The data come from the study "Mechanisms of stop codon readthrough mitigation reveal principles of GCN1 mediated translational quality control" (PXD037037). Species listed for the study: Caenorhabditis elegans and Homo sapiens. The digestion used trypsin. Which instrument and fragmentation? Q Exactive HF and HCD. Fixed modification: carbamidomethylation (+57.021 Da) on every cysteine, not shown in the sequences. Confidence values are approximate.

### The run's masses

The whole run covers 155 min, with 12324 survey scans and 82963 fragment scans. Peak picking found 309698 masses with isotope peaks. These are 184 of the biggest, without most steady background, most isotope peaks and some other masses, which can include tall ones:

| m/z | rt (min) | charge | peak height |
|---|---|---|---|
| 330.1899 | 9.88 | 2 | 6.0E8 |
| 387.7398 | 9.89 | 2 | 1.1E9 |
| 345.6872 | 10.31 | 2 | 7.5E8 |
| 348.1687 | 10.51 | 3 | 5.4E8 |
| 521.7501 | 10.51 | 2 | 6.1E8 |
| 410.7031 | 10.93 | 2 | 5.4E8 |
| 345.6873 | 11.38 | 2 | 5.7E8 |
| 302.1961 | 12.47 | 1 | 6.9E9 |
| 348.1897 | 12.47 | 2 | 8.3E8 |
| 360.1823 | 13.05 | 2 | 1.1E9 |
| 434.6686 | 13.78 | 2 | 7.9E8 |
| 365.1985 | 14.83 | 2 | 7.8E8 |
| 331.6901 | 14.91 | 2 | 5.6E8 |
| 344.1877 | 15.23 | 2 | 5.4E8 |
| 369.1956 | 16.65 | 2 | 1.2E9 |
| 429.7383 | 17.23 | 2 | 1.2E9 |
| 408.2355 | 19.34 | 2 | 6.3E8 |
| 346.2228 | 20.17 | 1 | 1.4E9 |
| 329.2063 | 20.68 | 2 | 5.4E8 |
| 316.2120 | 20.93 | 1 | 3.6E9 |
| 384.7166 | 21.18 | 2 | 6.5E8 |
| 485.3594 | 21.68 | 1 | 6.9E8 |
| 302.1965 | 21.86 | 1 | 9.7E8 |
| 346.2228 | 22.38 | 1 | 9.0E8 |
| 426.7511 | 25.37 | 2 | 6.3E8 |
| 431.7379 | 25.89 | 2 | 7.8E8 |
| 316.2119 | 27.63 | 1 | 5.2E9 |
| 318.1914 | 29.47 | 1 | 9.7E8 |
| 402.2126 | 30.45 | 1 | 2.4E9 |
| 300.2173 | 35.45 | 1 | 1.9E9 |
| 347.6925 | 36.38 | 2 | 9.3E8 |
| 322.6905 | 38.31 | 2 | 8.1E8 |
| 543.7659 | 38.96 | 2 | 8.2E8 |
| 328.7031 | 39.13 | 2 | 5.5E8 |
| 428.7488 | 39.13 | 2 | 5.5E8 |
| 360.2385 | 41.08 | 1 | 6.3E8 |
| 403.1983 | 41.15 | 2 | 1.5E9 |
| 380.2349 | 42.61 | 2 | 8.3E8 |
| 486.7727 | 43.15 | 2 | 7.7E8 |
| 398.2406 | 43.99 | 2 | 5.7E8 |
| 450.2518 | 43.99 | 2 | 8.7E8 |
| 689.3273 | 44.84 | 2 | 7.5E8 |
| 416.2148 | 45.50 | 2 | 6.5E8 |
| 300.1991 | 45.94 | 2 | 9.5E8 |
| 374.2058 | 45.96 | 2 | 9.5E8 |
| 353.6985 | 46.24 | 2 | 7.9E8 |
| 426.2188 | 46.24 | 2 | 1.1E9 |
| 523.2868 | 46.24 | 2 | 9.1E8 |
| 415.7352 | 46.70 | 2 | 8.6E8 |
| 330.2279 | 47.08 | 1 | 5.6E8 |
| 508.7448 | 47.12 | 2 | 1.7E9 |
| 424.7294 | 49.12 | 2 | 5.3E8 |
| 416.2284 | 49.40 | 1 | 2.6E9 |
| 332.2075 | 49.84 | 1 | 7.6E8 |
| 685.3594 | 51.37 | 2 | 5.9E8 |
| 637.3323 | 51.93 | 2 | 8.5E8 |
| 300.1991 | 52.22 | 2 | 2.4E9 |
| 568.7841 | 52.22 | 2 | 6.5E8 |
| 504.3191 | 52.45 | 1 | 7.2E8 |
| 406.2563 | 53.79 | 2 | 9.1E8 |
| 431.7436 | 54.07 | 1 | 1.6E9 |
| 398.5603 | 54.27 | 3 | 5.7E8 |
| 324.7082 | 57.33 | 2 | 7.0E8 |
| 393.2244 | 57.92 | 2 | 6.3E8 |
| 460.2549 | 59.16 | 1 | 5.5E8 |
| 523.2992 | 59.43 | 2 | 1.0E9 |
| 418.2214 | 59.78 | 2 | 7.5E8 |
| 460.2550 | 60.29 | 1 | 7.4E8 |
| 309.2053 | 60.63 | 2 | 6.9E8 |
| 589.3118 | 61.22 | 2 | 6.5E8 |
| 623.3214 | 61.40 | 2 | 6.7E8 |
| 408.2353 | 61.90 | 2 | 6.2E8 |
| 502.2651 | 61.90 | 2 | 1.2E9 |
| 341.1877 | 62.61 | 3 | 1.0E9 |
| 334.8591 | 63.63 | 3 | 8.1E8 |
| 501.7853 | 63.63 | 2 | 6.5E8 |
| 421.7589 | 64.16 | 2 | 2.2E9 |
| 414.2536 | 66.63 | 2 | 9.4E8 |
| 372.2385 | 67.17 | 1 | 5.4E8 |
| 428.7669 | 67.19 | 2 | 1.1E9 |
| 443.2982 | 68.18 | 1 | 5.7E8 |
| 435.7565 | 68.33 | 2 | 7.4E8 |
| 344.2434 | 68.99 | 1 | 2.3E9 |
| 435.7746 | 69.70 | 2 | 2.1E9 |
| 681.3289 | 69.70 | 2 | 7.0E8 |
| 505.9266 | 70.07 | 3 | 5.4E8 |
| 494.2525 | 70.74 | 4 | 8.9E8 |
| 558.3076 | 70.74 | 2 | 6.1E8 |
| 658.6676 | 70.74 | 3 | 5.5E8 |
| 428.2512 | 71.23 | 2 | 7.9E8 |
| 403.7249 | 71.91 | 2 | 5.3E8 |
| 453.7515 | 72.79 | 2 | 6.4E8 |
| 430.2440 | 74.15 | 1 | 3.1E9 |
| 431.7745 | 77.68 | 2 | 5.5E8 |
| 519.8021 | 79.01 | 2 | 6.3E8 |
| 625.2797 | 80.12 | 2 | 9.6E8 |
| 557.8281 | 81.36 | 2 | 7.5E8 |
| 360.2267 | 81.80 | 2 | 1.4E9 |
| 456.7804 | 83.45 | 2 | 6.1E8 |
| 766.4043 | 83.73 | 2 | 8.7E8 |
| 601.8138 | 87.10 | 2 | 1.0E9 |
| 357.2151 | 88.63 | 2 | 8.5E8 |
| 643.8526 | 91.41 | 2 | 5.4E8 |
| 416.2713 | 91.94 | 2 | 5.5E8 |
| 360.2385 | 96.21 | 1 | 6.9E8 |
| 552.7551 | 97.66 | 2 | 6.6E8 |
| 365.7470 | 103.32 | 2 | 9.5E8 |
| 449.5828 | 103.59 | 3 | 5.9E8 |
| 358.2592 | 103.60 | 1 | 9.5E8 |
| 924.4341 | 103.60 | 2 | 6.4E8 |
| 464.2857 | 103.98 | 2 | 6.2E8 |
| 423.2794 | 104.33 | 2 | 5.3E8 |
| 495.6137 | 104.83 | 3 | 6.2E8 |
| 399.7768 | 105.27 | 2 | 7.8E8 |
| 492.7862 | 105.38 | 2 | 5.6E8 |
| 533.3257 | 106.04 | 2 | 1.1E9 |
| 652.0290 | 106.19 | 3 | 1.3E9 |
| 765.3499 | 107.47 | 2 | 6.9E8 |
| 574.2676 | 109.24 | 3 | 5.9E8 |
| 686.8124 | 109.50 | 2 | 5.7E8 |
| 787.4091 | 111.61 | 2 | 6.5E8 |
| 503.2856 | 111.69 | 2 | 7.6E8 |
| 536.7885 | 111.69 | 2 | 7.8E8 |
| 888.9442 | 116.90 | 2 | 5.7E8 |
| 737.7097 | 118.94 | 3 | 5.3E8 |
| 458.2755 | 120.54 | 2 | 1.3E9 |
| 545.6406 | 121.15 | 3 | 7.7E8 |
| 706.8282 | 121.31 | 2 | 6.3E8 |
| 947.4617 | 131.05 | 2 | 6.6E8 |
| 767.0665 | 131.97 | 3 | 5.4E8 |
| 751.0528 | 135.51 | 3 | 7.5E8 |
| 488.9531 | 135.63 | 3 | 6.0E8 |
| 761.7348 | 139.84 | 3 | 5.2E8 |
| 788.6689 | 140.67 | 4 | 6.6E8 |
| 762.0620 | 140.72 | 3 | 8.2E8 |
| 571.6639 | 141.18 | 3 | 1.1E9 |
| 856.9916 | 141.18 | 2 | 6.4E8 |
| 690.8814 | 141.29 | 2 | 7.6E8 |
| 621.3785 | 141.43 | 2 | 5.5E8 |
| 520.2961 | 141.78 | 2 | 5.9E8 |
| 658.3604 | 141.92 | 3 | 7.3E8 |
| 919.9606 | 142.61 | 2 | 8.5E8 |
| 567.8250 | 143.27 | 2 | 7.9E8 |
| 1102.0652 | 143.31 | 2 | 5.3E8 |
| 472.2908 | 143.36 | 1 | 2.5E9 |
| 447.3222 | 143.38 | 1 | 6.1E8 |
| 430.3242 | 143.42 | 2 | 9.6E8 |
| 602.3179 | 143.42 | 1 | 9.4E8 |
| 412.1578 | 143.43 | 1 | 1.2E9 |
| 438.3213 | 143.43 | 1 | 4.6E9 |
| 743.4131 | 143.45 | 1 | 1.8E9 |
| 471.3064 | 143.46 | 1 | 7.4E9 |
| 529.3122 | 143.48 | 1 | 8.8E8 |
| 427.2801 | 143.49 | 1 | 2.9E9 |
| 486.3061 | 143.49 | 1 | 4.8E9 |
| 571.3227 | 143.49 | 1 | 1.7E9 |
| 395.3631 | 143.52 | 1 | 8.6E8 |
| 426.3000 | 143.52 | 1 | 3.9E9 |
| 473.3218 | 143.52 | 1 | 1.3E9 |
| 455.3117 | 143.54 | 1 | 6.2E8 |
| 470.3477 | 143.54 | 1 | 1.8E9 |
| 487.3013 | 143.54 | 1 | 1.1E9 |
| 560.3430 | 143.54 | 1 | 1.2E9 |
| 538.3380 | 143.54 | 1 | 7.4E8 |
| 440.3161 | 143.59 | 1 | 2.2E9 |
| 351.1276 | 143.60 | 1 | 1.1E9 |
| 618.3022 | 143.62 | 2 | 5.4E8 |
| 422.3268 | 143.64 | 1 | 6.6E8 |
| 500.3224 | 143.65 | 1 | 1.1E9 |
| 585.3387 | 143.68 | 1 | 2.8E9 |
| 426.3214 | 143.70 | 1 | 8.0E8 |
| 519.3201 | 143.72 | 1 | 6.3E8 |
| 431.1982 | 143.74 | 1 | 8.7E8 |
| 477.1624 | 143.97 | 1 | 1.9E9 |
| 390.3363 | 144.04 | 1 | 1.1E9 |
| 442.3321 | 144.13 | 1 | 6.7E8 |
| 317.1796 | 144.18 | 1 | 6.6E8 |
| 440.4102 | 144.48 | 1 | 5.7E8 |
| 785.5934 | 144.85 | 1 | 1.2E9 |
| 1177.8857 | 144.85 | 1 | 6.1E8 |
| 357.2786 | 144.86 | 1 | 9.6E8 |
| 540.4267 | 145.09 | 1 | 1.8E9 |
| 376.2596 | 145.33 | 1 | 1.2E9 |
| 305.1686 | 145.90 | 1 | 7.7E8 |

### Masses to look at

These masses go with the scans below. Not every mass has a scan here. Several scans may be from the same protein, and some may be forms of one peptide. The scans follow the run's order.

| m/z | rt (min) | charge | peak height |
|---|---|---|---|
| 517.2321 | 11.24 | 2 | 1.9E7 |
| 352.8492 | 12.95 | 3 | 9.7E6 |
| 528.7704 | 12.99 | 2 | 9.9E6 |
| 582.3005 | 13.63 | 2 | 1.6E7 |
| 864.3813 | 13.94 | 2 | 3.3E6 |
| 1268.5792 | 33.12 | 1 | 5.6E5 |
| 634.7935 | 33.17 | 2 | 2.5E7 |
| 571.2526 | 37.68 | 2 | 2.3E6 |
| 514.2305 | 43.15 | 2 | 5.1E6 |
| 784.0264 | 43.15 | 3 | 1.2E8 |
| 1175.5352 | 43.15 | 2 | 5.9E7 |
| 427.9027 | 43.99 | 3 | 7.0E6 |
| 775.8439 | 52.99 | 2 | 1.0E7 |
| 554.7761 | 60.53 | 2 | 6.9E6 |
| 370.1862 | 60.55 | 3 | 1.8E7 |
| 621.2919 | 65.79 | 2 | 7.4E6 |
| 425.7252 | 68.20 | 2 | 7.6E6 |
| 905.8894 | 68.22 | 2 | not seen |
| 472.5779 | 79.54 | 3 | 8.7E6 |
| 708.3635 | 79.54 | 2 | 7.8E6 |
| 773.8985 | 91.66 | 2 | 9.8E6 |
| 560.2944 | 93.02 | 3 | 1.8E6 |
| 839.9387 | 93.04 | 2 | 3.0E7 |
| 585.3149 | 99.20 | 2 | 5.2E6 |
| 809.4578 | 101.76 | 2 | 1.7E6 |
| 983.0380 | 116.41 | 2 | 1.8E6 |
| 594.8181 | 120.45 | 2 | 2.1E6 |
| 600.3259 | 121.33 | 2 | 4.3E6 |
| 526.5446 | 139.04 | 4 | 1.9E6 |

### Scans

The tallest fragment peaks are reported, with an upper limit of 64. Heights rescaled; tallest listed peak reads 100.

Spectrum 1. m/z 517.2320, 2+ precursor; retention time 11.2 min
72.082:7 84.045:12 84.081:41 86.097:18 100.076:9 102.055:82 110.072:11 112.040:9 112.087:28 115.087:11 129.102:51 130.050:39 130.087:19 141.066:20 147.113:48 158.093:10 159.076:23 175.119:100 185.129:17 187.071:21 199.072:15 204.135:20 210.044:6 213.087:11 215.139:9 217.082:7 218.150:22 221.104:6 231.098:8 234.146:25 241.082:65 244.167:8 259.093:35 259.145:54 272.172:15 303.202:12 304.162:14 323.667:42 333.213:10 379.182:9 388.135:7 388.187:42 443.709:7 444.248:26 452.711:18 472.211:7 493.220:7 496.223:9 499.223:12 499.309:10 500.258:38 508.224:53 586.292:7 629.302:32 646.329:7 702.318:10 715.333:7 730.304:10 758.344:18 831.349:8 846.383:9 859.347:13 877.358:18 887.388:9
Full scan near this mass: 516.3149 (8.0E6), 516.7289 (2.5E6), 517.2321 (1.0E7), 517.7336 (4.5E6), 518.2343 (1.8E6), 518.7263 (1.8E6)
Proposed peptides:
1) [Acetyl]-SEEEGRER: firm, 99%
Source protein: Probable amino acid transporter skat-1 (skat-1, P34479)
Peak labels: 84.05 (E-H2O immonium), 102.06 (a1), 112.09 (R-NH3 immonium), 130.05 (b1), 158.09 (y1-NH3), 159.08 (int EG-CO), 175.12 (y1), 187.07 (int EG), 231.10 (a2), 241.08 (b2-H2O), 259.09 (b2), 259.15 (y4²⁺), 304.16 (y2), 323.67 (y5²⁺), 379.18 (y6-H2O²⁺), 388.14 (b3), 388.19 (y6²⁺), 443.71 (y7-H2O²⁺), 452.71 (y7²⁺), 500.26 (y4-NH3), 508.22 (parent-H2O²⁺), 629.30 (y5-NH3), 646.33 (y5), 730.30 (b6), 758.34 (y6-NH3), 831.35 (a7), 859.35 (b7), 887.39 (y7-NH3)

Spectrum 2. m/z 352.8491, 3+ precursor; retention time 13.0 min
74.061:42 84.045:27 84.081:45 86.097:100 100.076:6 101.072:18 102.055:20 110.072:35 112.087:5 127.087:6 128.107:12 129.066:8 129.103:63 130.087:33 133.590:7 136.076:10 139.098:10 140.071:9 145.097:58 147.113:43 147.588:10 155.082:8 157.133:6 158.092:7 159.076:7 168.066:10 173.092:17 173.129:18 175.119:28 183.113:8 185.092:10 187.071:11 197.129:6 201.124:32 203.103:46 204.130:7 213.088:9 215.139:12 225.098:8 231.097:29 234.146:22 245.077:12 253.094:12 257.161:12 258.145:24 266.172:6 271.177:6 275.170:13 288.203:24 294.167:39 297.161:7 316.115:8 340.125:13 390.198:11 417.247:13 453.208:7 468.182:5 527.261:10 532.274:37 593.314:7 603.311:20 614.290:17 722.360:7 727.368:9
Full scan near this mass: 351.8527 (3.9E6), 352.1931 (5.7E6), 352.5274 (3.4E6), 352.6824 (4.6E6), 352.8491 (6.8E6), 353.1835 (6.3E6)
Proposed peptides:
1) VTELSHDQK: firm, 99%
Source protein: 2-oxoglutarate dehydrogenase, mitochondrial (ogdh-1, O61199)
Peak labels: 74.06 (y1²⁺), 84.05 (E-H2O immonium), 84.08 (K-NH3 immonium), 86.10 (L/I immonium), 101.07 (Q immonium), 102.06 (E immonium), 110.07 (H immonium), 129.10 (y1-H2O), 130.09 (y1-NH3), 147.11 (y1), 173.13 (a2), 183.11 (b2-H2O), 201.12 (b2), 257.16 (y2-H2O), 258.15 (y2-NH3), 275.17 (y2), 340.13 (int SHD), 390.20 (y3), 453.21 (int LSHD), 468.18 (int SHDQ), 527.26 (y4), 614.29 (y5), 727.37 (y6)

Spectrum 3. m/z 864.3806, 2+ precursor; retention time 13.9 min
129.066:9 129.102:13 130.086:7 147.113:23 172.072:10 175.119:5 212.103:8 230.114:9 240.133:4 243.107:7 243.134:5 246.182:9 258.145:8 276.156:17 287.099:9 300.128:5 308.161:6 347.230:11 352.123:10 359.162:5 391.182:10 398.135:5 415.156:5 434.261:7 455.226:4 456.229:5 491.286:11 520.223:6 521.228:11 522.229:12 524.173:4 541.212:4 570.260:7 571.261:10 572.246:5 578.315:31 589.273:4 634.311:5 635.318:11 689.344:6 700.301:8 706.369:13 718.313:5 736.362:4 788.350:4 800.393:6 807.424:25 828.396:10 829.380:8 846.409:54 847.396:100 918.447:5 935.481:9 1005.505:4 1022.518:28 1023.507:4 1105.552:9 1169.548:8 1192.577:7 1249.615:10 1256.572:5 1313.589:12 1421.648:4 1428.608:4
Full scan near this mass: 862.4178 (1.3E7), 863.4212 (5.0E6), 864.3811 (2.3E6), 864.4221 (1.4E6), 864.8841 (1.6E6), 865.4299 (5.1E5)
Proposed peptides:
1) GANGDGSM[Oxidation]SQTQSGSTVK: firm, 99%
Source protein: Protease 1 (P15636, Achromobacter lyticus), a common contaminant
Peak labels: 129.07 (b2), 129.10 (y1-H2O), 130.09 (y1-NH3), 147.11 (y1), 243.11 (b3), 246.18 (y2), 287.10 (int NGD), 300.13 (b4), 347.23 (y3), 398.14 (b5-NH3), 415.16 (b5), 434.26 (y4), 491.29 (y5), 578.32 (y6), 689.34 (y7-NH3), 706.37 (y7), 807.42 (y8), 918.45 (y9-NH3), 935.48 (y9), 1005.51 (y10-NH3), 1022.52 (y10), 1105.55 (y11-CH4SO), 1169.55 (y11), 1192.58 (y12-CH4SO), 1256.57 (y12), 1313.59 (y13), 1421.65 (y15-CH4SO), 1428.61 (y14)

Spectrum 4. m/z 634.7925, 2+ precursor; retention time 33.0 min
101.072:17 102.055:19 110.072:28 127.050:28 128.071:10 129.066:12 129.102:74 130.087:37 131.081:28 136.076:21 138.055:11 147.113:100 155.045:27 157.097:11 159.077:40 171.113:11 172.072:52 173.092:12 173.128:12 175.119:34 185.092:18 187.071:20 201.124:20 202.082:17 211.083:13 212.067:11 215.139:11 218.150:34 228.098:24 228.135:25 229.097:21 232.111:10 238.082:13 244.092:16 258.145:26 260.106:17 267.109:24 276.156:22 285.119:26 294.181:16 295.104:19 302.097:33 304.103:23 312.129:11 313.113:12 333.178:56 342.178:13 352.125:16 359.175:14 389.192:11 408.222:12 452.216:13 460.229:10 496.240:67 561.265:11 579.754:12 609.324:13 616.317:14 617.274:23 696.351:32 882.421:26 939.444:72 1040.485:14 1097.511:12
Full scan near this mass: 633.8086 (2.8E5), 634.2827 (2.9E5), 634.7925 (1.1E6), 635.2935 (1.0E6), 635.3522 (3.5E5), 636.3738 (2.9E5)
Proposed peptides:
1) GNGTGGESIYGEK: firm, 99%
Source protein: Peptidyl-prolyl cis-trans isomerase 3 (cyn-3, P52011) (or a close relative)
Peak labels: 102.06 (E immonium), 129.10 (y1-H2O), 130.09 (y1-NH3), 131.08 (int GT-CO), 136.08 (Y immonium), 147.11 (y1), 155.05 (b2-NH3), 159.08 (int GT), 172.07 (b2), 173.13 (int SI-CO), 187.07 (int GE), 201.12 (int SI), 211.08 (b3-H2O), 212.07 (b3-NH3), 244.09 (int GGE), 258.15 (y2-H2O), 276.16 (y2), 312.13 (b4-H2O), 313.11 (b4-NH3), 333.18 (y3), 496.24 (y4), 609.32 (y5), 696.35 (y6), 882.42 (y8), 939.44 (y9), 1040.49 (y10), 1097.51 (y11)

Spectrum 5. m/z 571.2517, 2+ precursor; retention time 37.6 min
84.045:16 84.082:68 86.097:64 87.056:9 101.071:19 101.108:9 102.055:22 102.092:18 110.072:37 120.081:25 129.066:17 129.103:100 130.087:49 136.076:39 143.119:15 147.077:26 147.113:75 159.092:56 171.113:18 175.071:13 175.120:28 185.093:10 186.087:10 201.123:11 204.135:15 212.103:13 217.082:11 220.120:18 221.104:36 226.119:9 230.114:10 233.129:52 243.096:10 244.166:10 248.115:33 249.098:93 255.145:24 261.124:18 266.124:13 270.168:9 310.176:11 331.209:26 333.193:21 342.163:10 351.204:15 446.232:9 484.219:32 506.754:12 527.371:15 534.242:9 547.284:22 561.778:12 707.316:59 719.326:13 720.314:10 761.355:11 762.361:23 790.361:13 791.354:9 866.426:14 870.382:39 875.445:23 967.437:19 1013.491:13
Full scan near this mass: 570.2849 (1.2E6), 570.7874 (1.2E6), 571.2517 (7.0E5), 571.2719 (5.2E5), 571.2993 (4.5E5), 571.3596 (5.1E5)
Proposed peptides:
1) SSPYCTDVGR: firm, 99%
Source protein: 2-oxoglutarate dehydrogenase, mitochondrial (ogdh-1, O61199)
Peak labels: 136.08 (Y immonium), 147.08 (a2), 175.07 (b2), 175.12 (y1), 331.21 (y3), 446.23 (y4), 484.22 (y8²⁺), 547.28 (y5), 707.32 (y6), 870.38 (y7), 967.44 (y8)

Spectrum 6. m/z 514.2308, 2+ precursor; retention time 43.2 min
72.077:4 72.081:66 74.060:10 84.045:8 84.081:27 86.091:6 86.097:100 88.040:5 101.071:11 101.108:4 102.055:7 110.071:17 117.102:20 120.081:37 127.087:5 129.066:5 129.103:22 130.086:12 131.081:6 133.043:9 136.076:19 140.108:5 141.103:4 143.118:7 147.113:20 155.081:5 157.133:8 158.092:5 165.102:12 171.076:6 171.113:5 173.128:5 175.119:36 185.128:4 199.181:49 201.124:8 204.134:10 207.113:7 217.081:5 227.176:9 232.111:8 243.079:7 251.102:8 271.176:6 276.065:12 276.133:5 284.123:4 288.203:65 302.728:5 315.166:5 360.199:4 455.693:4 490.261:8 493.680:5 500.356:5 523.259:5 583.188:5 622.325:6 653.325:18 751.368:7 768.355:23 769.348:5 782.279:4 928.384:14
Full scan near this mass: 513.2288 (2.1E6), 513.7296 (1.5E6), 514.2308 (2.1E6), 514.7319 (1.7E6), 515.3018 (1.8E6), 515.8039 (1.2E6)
Proposed peptides:
1) VCDYSDIR: firm, 99%
Source protein: Probable amino acid transporter skat-1 (skat-1, P34479)
Peak labels: 72.08 (V immonium), 86.10 (L/I immonium), 88.04 (D immonium), 133.04 (C(cam) immonium), 136.08 (Y immonium), 158.09 (y1-NH3), 175.12 (y1), 232.11 (a2), 251.10 (int YS), 271.18 (y2-NH3), 276.07 (int CD), 288.20 (y2), 455.69 (y7-H2O²⁺), 490.26 (y4), 653.33 (y5), 768.36 (y6), 928.38 (y7)

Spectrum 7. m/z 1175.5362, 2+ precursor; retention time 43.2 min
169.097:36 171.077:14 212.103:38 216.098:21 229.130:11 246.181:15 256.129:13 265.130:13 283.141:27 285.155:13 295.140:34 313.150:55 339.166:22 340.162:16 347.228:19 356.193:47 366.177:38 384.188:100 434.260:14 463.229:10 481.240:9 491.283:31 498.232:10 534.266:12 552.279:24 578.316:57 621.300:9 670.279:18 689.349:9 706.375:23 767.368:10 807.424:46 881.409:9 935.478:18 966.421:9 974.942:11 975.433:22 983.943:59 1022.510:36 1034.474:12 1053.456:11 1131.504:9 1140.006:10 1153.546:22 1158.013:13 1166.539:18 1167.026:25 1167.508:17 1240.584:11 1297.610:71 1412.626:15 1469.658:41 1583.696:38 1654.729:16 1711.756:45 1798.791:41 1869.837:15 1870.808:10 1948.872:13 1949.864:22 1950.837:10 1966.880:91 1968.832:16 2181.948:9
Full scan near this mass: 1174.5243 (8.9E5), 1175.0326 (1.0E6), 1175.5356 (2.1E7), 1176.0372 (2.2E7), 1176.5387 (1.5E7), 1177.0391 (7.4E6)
Against scan 3, the neutral mass is about 622.31 Da heavier. Recurring here: scan 3's y3, y4, y5, y6, y7, y8, y9 and y10.
Proposed peptides:
1) APNTPASGANGDGSMSQTQSGSTVK: firm, 99%
Source protein: Protease 1 (P15636, Achromobacter lyticus), a common contaminant
Peak labels: 169.10 (b2), 212.10 (int PN), 216.10 (int NT), 246.18 (y2), 256.13 (int PAS), 265.13 (b3-H2O), 283.14 (b3), 295.14 (int PNT-H2O), 313.15 (int PNT), 347.23 (y3), 356.19 (a4), 366.18 (b4-H2O), 384.19 (b4), 434.26 (y4), 463.23 (b5-H2O), 481.24 (b5), 491.28 (y5), 498.23 (int PASGAN), 534.27 (b6-H2O), 552.28 (b6), 578.32 (y6), 621.30 (b7-H2O), 689.35 (y7-NH3), 706.38 (y7), 767.37 (b9), 807.42 (y8), 881.41 (b10), 935.48 (y9), 974.94 (y21-H2O²⁺), 975.43 (y21-NH3²⁺), 983.94 (y21²⁺), 1022.51 (y10), 1034.47 (y22²⁺), 1053.46 (b12), 1131.50 (y24-NH3²⁺), 1140.01 (y24²⁺), 1153.55 (y11), 1166.54 (parent-H2O²⁺), 1167.03 (parent-NH3²⁺), 1240.58 (y12), 1297.61 (y13), 1412.63 (y14), 1469.66 (y15), 1583.70 (y16), 1654.73 (y17), 1711.76 (y18), 1798.79 (y19), 1869.84 (y20), 1948.87 (y21-H2O), 1949.86 (y21-NH3), 1966.88 (y21), 2181.95 (y23)

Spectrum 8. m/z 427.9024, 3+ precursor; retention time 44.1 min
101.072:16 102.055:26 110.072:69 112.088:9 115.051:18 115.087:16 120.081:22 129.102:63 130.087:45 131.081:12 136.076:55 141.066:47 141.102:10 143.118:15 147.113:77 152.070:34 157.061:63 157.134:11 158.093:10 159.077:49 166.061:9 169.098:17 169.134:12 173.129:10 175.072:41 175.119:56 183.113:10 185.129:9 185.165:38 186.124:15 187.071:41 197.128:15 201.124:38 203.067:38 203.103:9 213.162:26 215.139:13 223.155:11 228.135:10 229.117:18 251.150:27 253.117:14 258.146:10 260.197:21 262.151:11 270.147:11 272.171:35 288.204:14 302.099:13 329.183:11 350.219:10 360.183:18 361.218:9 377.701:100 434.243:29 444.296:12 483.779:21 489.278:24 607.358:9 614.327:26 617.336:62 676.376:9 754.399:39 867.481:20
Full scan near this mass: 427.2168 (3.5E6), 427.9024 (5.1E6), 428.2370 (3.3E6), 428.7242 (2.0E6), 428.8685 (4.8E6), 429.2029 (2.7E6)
Proposed peptides:
1) SDIVLHQQVSR: firm, 99%
Source protein: Putative UDP-glucuronosyltransferase ugt-58 (ugt-58, Q20086)
Peak labels: 101.07 (Q immonium), 110.07 (H immonium), 112.09 (R-NH3 immonium), 158.09 (y1-NH3), 175.07 (a2), 175.12 (y1), 203.07 (b2), 262.15 (y2), 350.22 (int VLH), 361.22 (y3), 377.70 (y6²⁺), 434.24 (y7²⁺), 483.78 (y8²⁺), 489.28 (y4), 617.34 (y5), 754.40 (y6), 867.48 (y7)

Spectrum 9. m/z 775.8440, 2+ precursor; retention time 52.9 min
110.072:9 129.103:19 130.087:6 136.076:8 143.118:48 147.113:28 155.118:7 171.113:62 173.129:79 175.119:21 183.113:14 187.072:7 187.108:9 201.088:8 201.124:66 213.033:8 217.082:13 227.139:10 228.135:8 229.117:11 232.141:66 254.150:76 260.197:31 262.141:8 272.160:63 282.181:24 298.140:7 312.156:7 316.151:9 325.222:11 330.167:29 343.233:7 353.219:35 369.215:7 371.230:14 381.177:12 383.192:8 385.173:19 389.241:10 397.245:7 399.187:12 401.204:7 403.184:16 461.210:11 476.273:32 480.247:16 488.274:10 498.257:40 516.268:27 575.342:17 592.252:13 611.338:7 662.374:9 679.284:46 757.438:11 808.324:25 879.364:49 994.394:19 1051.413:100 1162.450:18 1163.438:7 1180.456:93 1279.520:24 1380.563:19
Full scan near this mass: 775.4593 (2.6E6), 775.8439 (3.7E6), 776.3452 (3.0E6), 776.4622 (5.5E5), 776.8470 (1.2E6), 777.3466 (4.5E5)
Proposed peptides:
1) AVTVEGDAESMNDGR: firm, 99%
Source protein: Probable amino acid transporter skat-1 (skat-1, P34479)
Peak labels: 143.12 (a2), 171.11 (b2), 173.13 (int VT-CO), 175.12 (y1), 183.11 (int VT-H2O), 187.07 (int EG), 201.09 (int AE), 201.12 (int VT), 217.08 (int ES), 229.12 (int VE), 232.14 (y2), 254.15 (b3-H2O), 272.16 (b3), 312.16 (int TVE-H2O), 330.17 (int TVE), 343.23 (a4), 353.22 (b4-H2O), 371.23 (b4), 461.21 (y4), 592.25 (y5), 679.28 (y6), 808.32 (y7), 879.36 (y8), 994.39 (y9), 1051.41 (y10), 1162.45 (y11-H2O), 1163.44 (y11-NH3), 1180.46 (y11), 1279.52 (y12), 1380.56 (y13)

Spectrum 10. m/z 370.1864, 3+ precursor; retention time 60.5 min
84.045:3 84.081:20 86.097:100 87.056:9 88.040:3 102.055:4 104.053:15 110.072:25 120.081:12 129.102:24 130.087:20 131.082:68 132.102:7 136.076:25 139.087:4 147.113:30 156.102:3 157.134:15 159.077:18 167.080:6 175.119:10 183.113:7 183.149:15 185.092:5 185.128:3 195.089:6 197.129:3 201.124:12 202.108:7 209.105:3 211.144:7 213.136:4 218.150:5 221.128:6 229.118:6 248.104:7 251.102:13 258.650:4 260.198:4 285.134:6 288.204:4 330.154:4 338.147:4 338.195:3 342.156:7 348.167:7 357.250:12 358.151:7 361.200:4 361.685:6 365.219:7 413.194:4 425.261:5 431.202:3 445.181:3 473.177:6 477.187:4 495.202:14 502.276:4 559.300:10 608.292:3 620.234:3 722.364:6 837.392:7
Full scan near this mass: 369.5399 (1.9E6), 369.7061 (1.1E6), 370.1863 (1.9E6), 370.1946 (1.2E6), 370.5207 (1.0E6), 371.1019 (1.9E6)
Proposed peptides:
1) SALDYGHFAK: firm, 99%
Source protein: Probable amino acid transporter skat-1 (skat-1, P34479)
Peak labels: 84.08 (K-NH3 immonium), 86.10 (L/I immonium), 88.04 (D immonium), 110.07 (H immonium), 120.08 (F immonium), 129.10 (y1-H2O), 130.09 (y1-NH3), 131.08 (a2), 136.08 (Y immonium), 147.11 (y1), 157.13 (int AL-CO), 159.08 (b2), 183.11 (y3²⁺), 185.13 (int AL), 195.09 (int GH), 201.12 (y2-NH3), 218.15 (y2), 229.12 (int LD), 285.13 (int HF), 342.16 (int GHF), 358.15 (int YGH), 361.69 (y6²⁺), 365.22 (y3), 413.19 (int GHFA), 473.18 (int DYGH), 502.28 (y4), 559.30 (y5), 722.36 (y6), 837.39 (y7)

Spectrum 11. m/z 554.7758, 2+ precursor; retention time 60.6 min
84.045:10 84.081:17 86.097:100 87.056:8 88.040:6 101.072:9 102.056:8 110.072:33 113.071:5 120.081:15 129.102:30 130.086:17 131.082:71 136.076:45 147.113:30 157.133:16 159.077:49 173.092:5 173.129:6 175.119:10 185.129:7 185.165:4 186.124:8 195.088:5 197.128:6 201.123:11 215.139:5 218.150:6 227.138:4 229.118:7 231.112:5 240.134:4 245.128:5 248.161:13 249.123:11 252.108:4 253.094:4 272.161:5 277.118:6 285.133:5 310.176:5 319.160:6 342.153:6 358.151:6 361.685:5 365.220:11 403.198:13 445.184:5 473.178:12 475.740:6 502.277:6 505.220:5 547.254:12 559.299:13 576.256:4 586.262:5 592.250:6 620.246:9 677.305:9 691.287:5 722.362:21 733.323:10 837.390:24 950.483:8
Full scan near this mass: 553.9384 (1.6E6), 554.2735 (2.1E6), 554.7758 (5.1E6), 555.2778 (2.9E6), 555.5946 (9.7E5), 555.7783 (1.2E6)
Same neutral mass as scan 10, at another charge and at about the same time. Shared peaks include that scan's y1, y2, y3, y4, y5, y6, y6²⁺ and y7.
Proposed peptides:
1) SALDYGHFAK: firm, 99%
Source protein: Probable amino acid transporter skat-1 (skat-1, P34479)
Peak labels: 84.08 (K-NH3 immonium), 86.10 (L/I immonium), 88.04 (D immonium), 110.07 (H immonium), 120.08 (F immonium), 129.10 (y1-H2O), 130.09 (y1-NH3), 131.08 (a2), 136.08 (Y immonium), 147.11 (y1), 157.13 (int AL-CO), 159.08 (b2), 185.13 (int AL), 195.09 (int GH), 201.12 (y2-NH3), 218.15 (y2), 229.12 (int LD), 272.16 (b3), 285.13 (int HF), 358.15 (int YGH), 361.69 (y6²⁺), 365.22 (y3), 473.18 (int DYGH), 475.74 (y8²⁺), 502.28 (y4), 505.22 (int YGHF), 559.30 (y5), 722.36 (y6), 837.39 (y7), 950.48 (y8)

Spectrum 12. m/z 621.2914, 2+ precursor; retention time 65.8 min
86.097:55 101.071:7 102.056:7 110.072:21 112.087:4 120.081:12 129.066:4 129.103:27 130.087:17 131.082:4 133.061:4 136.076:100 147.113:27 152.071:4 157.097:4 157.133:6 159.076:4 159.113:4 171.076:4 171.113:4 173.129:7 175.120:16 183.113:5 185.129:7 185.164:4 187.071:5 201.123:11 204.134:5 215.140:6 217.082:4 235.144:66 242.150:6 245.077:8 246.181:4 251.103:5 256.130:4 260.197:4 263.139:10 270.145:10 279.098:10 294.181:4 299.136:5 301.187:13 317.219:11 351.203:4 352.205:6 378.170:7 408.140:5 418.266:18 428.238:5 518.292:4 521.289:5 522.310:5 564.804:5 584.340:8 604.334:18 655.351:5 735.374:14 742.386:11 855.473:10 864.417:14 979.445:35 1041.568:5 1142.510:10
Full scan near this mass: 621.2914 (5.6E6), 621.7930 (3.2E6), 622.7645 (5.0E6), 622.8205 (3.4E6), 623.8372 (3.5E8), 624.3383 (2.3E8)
Proposed peptides:
1) VYDEMGETGLK: firm, 99%
Source protein: J domain-containing protein (dnj-14, E5QCE7)
Peak labels: 86.10 (L/I immonium), 102.06 (E immonium), 129.10 (y1-H2O), 130.09 (y1-NH3), 131.08 (int TG-CO), 136.08 (Y immonium), 147.11 (y1), 159.08 (int TG), 171.11 (int GL), 187.07 (int GE), 217.08 (int DE-CO), 235.14 (a2), 245.08 (int DE), 251.10 (int YD-CO), 260.20 (y2), 263.14 (b2), 279.10 (int YD), 317.22 (y3), 378.17 (b3), 408.14 (int YDE), 418.27 (y4), 604.33 (y6), 735.37 (y7), 864.42 (y8), 979.45 (y9), 1142.51 (y10)

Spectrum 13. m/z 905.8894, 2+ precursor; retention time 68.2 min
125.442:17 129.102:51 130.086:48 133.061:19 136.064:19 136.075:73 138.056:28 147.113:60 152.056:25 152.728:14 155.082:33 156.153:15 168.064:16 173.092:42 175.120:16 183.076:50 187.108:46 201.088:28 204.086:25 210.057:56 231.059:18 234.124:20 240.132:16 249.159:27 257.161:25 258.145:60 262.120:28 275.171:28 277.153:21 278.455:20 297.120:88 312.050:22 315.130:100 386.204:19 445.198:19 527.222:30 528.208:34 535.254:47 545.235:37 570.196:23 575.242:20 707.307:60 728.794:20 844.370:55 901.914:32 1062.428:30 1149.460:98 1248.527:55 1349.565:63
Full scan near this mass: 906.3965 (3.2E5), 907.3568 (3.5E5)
Proposed peptides:
1) EANFTVSSMHGDMEQK: good, 90%
Source protein: RNA helicase (eif-4a3, Q9BL61)
Peak labels: 129.10 (y1-H2O), 130.09 (y1-NH3), 147.11 (y1), 173.09 (a2), 183.08 (b2-H2O), 187.11 (int VS), 201.09 (b2), 234.12 (int NF-CO), 257.16 (y2-H2O), 258.15 (y2-NH3), 262.12 (int NF), 275.17 (y2), 297.12 (b3-H2O), 315.13 (b3), 386.20 (y3-H2O), 535.25 (y4), 545.24 (b5-H2O), 575.24 (y10²⁺), 707.31 (y6), 844.37 (y7), 1062.43 (y9), 1149.46 (y10), 1248.53 (y11), 1349.57 (y12)

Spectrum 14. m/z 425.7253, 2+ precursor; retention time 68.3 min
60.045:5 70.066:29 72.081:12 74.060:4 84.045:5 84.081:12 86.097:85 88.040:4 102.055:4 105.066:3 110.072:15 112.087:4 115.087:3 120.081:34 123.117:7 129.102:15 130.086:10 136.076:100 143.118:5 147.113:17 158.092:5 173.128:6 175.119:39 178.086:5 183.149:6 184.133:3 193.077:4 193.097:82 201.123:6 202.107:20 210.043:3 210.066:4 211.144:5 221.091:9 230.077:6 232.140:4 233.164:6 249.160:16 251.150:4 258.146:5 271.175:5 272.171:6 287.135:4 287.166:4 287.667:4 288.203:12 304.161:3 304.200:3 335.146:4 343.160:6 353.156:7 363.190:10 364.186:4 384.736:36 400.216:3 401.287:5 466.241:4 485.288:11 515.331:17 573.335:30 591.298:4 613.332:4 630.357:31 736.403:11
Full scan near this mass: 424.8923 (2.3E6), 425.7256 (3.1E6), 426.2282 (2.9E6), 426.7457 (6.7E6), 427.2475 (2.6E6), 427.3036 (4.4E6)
Proposed peptides:
1) GYDNLLR: firm, 98%
Source protein: Putative UDP-glucuronosyltransferase ugt-58 (ugt-58, Q20086)
Peak labels: 86.10 (L/I immonium), 88.04 (D immonium), 112.09 (R-NH3 immonium), 136.08 (Y immonium), 158.09 (y1-NH3), 175.12 (y1), 193.10 (a2), 221.09 (b2), 230.08 (int DN), 271.18 (y2-NH3), 288.20 (y2), 343.16 (int DNL), 401.29 (y3), 515.33 (y4), 613.33 (y5-NH3), 630.36 (y5)

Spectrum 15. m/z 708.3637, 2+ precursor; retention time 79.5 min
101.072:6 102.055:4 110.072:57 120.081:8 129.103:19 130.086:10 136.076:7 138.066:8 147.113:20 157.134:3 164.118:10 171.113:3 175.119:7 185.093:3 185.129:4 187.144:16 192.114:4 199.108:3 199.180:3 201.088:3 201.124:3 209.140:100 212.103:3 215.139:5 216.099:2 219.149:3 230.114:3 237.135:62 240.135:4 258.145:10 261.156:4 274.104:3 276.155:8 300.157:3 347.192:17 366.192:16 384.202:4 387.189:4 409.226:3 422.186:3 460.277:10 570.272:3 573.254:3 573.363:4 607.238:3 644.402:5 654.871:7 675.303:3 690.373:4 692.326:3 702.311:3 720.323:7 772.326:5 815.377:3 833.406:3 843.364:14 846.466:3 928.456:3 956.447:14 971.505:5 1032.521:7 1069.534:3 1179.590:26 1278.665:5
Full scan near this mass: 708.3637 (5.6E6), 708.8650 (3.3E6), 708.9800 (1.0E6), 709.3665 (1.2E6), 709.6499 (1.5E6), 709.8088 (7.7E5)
Proposed peptides:
1) HVFGESDALIAEK: firm, 99%
Source protein: Triosephosphate isomerase (tpi-1, Q10657)
Peak labels: 102.06 (E immonium), 110.07 (H immonium), 120.08 (F immonium), 129.10 (y1-H2O), 130.09 (y1-NH3), 147.11 (y1), 157.13 (int AL-CO), 185.13 (int AL), 201.09 (int AE), 209.14 (a2), 237.14 (b2), 258.15 (y2-H2O), 274.10 (int GES), 276.16 (y2), 300.16 (int DAL), 347.19 (y3), 366.19 (b3-H2O), 384.20 (b3), 387.19 (int SDAL), 422.19 (b8²⁺), 460.28 (y4), 570.27 (b5), 573.36 (y5), 644.40 (y6), 772.33 (b7), 843.36 (b8), 846.47 (y8), 928.46 (a9), 956.45 (b9), 1032.52 (y10), 1069.53 (b10), 1179.59 (y11), 1278.67 (y12)

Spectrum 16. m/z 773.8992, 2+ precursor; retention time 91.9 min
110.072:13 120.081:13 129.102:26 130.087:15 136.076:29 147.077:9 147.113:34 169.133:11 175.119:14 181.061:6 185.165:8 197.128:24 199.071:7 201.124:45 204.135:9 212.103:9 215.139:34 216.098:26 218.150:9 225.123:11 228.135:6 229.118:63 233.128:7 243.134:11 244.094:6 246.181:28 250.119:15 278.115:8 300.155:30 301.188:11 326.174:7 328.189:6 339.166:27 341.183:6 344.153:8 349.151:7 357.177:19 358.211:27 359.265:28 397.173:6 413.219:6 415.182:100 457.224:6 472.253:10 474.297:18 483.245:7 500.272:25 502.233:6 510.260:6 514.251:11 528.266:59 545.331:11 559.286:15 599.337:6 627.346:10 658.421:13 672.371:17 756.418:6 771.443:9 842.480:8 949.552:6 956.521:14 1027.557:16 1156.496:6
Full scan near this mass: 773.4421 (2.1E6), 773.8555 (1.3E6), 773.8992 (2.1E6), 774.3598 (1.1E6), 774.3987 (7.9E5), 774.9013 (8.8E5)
Proposed peptides:
1) EINYANAVLSNPNK: firm, 99%
Source protein: J domain-containing protein (dnj-14, E5QCE7)
Peak labels: 129.10 (y1-H2O), 130.09 (y1-NH3), 136.08 (Y immonium), 147.11 (y1), 215.14 (a2), 225.12 (b2-H2O), 243.13 (b2), 339.17 (b3-H2O), 341.18 (y3-NH3), 349.15 (int NYA), 357.18 (b3), 358.21 (y3), 472.25 (y4), 502.23 (b4-H2O), 559.29 (y5), 672.37 (y6), 771.44 (y7), 842.48 (y8), 956.52 (y9), 1027.56 (y10)

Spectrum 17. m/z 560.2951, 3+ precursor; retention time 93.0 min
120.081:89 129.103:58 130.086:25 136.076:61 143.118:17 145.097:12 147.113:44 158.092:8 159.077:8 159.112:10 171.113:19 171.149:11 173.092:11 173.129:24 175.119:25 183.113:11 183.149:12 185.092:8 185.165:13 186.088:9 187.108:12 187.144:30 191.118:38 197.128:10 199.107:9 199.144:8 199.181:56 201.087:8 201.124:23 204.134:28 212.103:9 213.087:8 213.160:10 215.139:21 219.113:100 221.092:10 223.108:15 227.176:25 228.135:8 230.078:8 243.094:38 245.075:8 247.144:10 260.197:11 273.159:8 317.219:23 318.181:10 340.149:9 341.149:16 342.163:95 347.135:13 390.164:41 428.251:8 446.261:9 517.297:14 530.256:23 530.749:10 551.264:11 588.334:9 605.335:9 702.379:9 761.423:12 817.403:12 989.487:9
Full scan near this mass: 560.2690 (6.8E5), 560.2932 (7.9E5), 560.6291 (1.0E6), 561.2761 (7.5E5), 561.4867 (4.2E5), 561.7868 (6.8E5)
Proposed peptides:
1) IIYGGSVTADNAAELGK: firm, 99%
Source protein: Triosephosphate isomerase (tpi-1, Q10657)
Peak labels: 129.10 (y1-H2O), 130.09 (y1-NH3), 136.08 (Y immonium), 147.11 (y1), 159.11 (y3²⁺), 187.11 (y2-NH3), 199.18 (a2), 204.13 (y2), 227.18 (b2), 317.22 (y3), 428.25 (y4-H2O), 446.26 (y4), 517.30 (y5), 588.33 (y6), 702.38 (y7), 817.40 (y8), 989.49 (y10)

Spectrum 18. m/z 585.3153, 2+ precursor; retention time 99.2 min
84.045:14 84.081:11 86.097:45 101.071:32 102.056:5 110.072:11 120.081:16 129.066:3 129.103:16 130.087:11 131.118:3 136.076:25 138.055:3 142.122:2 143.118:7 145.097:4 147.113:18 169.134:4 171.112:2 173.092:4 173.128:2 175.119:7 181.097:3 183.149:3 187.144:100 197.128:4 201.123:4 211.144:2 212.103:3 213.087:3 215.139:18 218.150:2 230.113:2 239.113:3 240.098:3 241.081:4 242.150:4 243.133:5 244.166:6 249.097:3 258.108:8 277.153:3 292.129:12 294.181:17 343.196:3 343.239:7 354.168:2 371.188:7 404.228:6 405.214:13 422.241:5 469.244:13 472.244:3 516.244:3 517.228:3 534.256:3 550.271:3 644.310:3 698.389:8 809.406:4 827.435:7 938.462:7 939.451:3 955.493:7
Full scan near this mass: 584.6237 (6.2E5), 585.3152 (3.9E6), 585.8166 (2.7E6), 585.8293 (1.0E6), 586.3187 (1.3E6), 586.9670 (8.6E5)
Proposed peptides:
1) TLQEIYQFK: firm, 99%
Source protein: Putative UDP-glucuronosyltransferase ugt-58 (ugt-58, Q20086)
Peak labels: 84.05 (E-H2O immonium), 84.08 (K-NH3 immonium), 86.10 (L/I immonium), 101.07 (Q immonium), 102.06 (E immonium), 120.08 (F immonium), 129.10 (y1-H2O), 130.09 (y1-NH3), 136.08 (Y immonium), 147.11 (y1), 187.14 (a2), 197.13 (b2-H2O), 215.14 (b2), 230.11 (int QE-CO), 240.10 (int QE-H2O), 242.15 (int LQ), 243.13 (int EI), 258.11 (int QE), 277.15 (y2-NH3), 292.13 (int YQ), 294.18 (y2), 343.20 (b3), 404.23 (y3-H2O), 405.21 (y3-NH3), 422.24 (y3), 469.24 (y7-H2O²⁺), 472.24 (b4), 534.26 (int QEIY), 698.39 (y5), 827.44 (y6), 938.46 (y7-NH3), 955.49 (y7)

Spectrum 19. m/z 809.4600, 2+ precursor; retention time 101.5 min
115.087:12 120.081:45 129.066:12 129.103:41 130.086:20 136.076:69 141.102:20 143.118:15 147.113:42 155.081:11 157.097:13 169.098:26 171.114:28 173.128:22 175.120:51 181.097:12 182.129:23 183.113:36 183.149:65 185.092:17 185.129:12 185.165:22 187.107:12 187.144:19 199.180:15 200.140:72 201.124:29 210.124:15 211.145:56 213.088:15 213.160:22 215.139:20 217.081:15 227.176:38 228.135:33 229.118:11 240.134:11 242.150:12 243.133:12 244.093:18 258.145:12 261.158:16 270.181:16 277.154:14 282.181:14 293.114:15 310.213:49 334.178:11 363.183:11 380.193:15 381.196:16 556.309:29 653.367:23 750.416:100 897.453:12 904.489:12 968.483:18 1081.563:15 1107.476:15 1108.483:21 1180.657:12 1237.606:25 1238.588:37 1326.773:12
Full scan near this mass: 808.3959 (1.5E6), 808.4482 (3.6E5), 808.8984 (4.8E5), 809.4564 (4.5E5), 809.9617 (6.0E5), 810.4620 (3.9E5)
Proposed peptides:
1) QVPIVIAM[Oxidation]PPPPSQK: firm, 99%
Source protein: J domain-containing protein (dnj-14, E5QCE7)
Peak labels: 129.10 (y1-H2O), 130.09 (y1-NH3), 147.11 (y1), 200.14 (a2), 210.12 (b2-H2O), 228.14 (b2), 258.15 (y2-NH3), 310.21 (int VPI), 556.31 (y5), 653.37 (y6), 750.42 (y7), 897.45 (y8), 904.49 (y9-CH4SO), 968.48 (y9), 1081.56 (y10), 1180.66 (y11), 1326.77 (y13-CH4SO)

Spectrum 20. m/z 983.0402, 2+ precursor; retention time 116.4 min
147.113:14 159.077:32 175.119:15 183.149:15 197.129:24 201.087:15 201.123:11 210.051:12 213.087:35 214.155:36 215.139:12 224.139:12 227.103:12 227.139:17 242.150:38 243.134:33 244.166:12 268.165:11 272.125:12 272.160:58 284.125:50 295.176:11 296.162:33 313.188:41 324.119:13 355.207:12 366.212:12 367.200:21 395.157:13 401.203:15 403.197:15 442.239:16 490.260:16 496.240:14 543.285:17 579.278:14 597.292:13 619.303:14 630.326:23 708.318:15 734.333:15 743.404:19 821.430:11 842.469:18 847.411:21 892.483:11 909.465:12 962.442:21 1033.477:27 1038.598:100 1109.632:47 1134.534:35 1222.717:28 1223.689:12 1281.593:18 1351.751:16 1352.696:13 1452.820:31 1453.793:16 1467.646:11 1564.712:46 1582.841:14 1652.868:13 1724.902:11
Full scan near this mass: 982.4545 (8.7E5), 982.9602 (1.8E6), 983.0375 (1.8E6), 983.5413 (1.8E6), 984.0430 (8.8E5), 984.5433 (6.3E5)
Proposed peptides:
1) QLAAETELAPVVLSTSHAK: firm, 99%
Source protein: Transaldolase (tald-1, Q966C7)
Peak labels: 147.11 (y1), 197.13 (int PV), 201.09 (int AE), 201.12 (y2-NH3), 214.16 (a2), 215.14 (int EL-CO), 224.14 (b2-H2O), 242.15 (b2), 243.13 (int EL), 268.17 (int APV), 272.13 (int AAE), 295.18 (b3-H2O), 296.16 (b3-NH3), 313.19 (b3), 355.21 (y3), 366.21 (b4-H2O), 367.20 (b4-NH3), 442.24 (y4), 496.24 (b5-NH3), 543.29 (y5), 597.29 (b6-NH3), 630.33 (y6), 743.40 (y7), 842.47 (y8), 909.47 (b9-H2O), 1038.60 (y10), 1109.63 (y11), 1222.72 (y12), 1351.75 (y13), 1452.82 (y14), 1652.87 (y16)

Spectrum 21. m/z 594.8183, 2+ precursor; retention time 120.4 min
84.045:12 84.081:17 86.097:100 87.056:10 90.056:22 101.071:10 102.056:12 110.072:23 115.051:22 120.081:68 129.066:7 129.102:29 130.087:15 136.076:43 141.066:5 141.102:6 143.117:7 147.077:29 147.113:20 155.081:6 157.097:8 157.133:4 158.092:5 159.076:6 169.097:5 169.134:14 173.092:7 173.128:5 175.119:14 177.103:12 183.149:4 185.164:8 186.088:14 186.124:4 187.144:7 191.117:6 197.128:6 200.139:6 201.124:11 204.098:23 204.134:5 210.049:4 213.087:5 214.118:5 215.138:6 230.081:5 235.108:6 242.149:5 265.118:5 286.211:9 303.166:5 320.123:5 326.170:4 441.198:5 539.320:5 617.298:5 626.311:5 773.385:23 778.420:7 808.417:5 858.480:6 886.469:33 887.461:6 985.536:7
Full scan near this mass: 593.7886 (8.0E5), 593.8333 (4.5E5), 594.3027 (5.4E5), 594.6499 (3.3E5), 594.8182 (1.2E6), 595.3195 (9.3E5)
Proposed peptides:
1) KPDIDGFLVGGA: firm, 99%
Source protein: Triosephosphate isomerase (tpi-1, Q10657)
Peak labels: 84.08 (K-NH3 immonium), 86.10 (L/I immonium), 90.06 (y1), 120.08 (F immonium), 129.07 (y2-H2O), 147.08 (y2), 186.09 (y3-H2O), 204.10 (y3), 214.12 (int VGG), 303.17 (y4), 320.12 (int DGF), 326.17 (int PDI), 441.20 (int PDID), 626.31 (b6), 773.39 (b7), 886.47 (b8), 985.54 (b9)

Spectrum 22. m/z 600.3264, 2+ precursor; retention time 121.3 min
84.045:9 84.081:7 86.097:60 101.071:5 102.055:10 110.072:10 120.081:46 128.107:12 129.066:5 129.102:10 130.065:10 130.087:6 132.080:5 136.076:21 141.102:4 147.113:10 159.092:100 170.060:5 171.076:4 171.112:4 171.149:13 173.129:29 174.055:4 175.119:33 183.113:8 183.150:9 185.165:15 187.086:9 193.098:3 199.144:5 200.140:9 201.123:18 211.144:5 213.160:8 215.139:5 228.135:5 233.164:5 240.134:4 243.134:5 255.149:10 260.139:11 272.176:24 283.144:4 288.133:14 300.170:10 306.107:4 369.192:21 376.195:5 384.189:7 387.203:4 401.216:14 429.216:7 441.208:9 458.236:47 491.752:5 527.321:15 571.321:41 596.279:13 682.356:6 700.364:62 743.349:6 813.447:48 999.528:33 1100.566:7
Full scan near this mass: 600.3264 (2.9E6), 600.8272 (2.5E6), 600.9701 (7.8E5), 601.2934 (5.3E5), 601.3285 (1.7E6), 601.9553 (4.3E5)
Proposed peptides:
1) VTWLEIGPER: firm, 99%
Source protein: Putative UDP-glucuronosyltransferase ugt-58 (ugt-58, Q20086)
Peak labels: 84.05 (E-H2O immonium), 86.10 (L/I immonium), 102.06 (E immonium), 159.09 (W immonium), 171.11 (int IG), 173.13 (a2), 175.12 (y1), 183.11 (b2-H2O), 201.12 (b2), 215.14 (int LE-CO), 243.13 (int LE), 260.14 (int TW-CO), 272.18 (int WL-CO), 288.13 (int TW), 300.17 (int WL), 369.19 (b3-H2O), 384.19 (y3-NH3), 387.20 (b3), 401.22 (y3), 429.22 (int WLE), 441.21 (y4-NH3), 458.24 (y4), 491.75 (y8-NH3²⁺), 571.32 (y5), 682.36 (y6-H2O), 700.36 (y6), 813.45 (y7), 999.53 (y8), 1100.57 (y9)

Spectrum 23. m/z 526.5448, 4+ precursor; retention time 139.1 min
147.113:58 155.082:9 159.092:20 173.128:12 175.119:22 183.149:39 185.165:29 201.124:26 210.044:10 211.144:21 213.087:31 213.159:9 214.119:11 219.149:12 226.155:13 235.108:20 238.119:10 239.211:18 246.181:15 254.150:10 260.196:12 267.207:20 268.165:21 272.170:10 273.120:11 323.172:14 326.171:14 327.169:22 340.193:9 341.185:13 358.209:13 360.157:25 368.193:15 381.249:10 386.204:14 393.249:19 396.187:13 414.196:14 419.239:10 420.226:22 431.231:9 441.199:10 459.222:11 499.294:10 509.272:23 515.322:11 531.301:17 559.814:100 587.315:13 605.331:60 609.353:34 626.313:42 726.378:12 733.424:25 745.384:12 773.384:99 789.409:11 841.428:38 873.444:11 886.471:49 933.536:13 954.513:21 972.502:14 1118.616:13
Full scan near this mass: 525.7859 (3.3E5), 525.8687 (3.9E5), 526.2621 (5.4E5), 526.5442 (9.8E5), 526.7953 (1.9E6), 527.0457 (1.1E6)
Relative to scan 21, this peptide measures about 914.53 Da heavier. Recurring here: that scan's b6, b7 and b8. Moved by the same mass: scan 21's y3 to 1118.62 (y11 here).
Proposed peptides:
1) KPDIDGFLVGGASLKPDFVK: firm, 99%
Source protein: Triosephosphate isomerase (tpi-1, Q10657)
Peak labels: 147.11 (y1), 173.13 (int SL-CO), 185.17 (int LV-CO), 201.12 (int SL), 213.09 (int PD), 213.16 (int LV), 214.12 (int VGG), 226.16 (b2), 246.18 (y2), 273.12 (int GGAS), 323.17 (b3-H2O), 326.17 (int PDI), 341.19 (b3), 358.21 (y6-H2O²⁺), 360.16 (int PDF), 393.25 (y3), 441.20 (int PDID), 459.22 (int PDFV), 531.30 (y10²⁺), 559.81 (y11²⁺), 587.32 (y5-H2O), 605.33 (y5), 609.35 (y12²⁺), 626.31 (b6), 733.42 (y6), 745.38 (a7), 773.38 (b7), 886.47 (b8), 933.54 (y8), 1118.62 (y11)

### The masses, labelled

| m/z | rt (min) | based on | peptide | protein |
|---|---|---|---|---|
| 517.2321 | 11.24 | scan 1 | [Acetyl]-SEEEGRER | skat-1 |
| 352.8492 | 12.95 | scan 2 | VTELSHDQK | ogdh-1 |
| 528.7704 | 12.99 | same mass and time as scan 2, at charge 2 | VTELSHDQK | ogdh-1 |
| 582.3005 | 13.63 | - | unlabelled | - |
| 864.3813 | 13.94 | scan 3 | GANGDGSM[Oxidation]SQTQSGSTVK | Protease 1 (P15636) of Achromobacter lyticus, a contaminant |
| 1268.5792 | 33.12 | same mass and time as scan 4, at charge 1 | GNGTGGESIYGEK | cyn-3 (or a close relative) |
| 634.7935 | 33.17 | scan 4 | GNGTGGESIYGEK | cyn-3 (or a close relative) |
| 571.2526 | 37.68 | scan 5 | SSPYCTDVGR | ogdh-1 |
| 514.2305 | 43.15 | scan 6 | VCDYSDIR | skat-1 |
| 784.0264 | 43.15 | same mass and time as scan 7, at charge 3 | APNTPASGANGDGSMSQTQSGSTVK | Protease 1 (P15636) of Achromobacter lyticus, a contaminant |
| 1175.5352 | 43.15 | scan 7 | APNTPASGANGDGSMSQTQSGSTVK | Protease 1 (P15636) of Achromobacter lyticus, a contaminant |
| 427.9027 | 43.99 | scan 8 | SDIVLHQQVSR | ugt-58 |
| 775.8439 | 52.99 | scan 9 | AVTVEGDAESMNDGR | skat-1 |
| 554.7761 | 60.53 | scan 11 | SALDYGHFAK | skat-1 |
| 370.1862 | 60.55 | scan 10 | SALDYGHFAK | skat-1 |
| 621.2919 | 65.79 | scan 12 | VYDEMGETGLK | dnj-14 |
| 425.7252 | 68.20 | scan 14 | GYDNLLR | ugt-58 |
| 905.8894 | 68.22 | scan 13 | EANFTVSSMHGDMEQK | eif-4a3 |
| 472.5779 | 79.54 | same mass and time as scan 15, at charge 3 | HVFGESDALIAEK | tpi-1 |
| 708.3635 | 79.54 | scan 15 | HVFGESDALIAEK | tpi-1 |
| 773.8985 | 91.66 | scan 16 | EINYANAVLSNPNK | dnj-14 |
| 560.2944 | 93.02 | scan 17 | IIYGGSVTADNAAELGK | tpi-1 |
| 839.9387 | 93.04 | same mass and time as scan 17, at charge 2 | IIYGGSVTADNAAELGK | tpi-1 |
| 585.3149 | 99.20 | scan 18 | TLQEIYQFK | ugt-58 |
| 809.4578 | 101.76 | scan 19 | QVPIVIAM[Oxidation]PPPPSQK | dnj-14 |
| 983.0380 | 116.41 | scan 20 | QLAAETELAPVVLSTSHAK | tald-1 |
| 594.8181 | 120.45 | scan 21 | KPDIDGFLVGGA | tpi-1 |
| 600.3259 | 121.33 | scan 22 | VTWLEIGPER | ugt-58 |
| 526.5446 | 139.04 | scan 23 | KPDIDGFLVGGASLKPDFVK | tpi-1 |

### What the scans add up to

- Scans 1, 6, 9, 10 and 11: 4 peptides of Probable amino acid transporter skat-1 (skat-1, P34479). These scans cover residues 2-24, 102-111 and 113-120 of its 460 residues.
- Scans 2 and 5: 2 peptides of 2-oxoglutarate dehydrogenase, mitochondrial (ogdh-1, O61199). These scans cover residues 248-256 and 461-470 of its 1029 residues.
- Scans 3 and 7: 2 peptides of Protease 1 (P15636, Achromobacter lyticus), a common contaminant. These scans cover residues 287-311 of its 653 residues.
- Scans 8, 14, 18 and 22: 4 peptides of Putative UDP-glucuronosyltransferase ugt-58 (ugt-58, Q20086). These scans cover residues 48-68, 79-87 and 392-398 of its 533 residues.
- Scans 12, 16 and 19: 3 peptides of J domain-containing protein (dnj-14, E5QCE7). These scans cover residues 83-96, 99-109 and 200-214 of its 217 residues.
- Scans 15, 17, 21 and 23: 4 peptides of Triosephosphate isomerase (tpi-1, Q10657). These scans cover residues 99-111 and 205-241 of its 247 residues.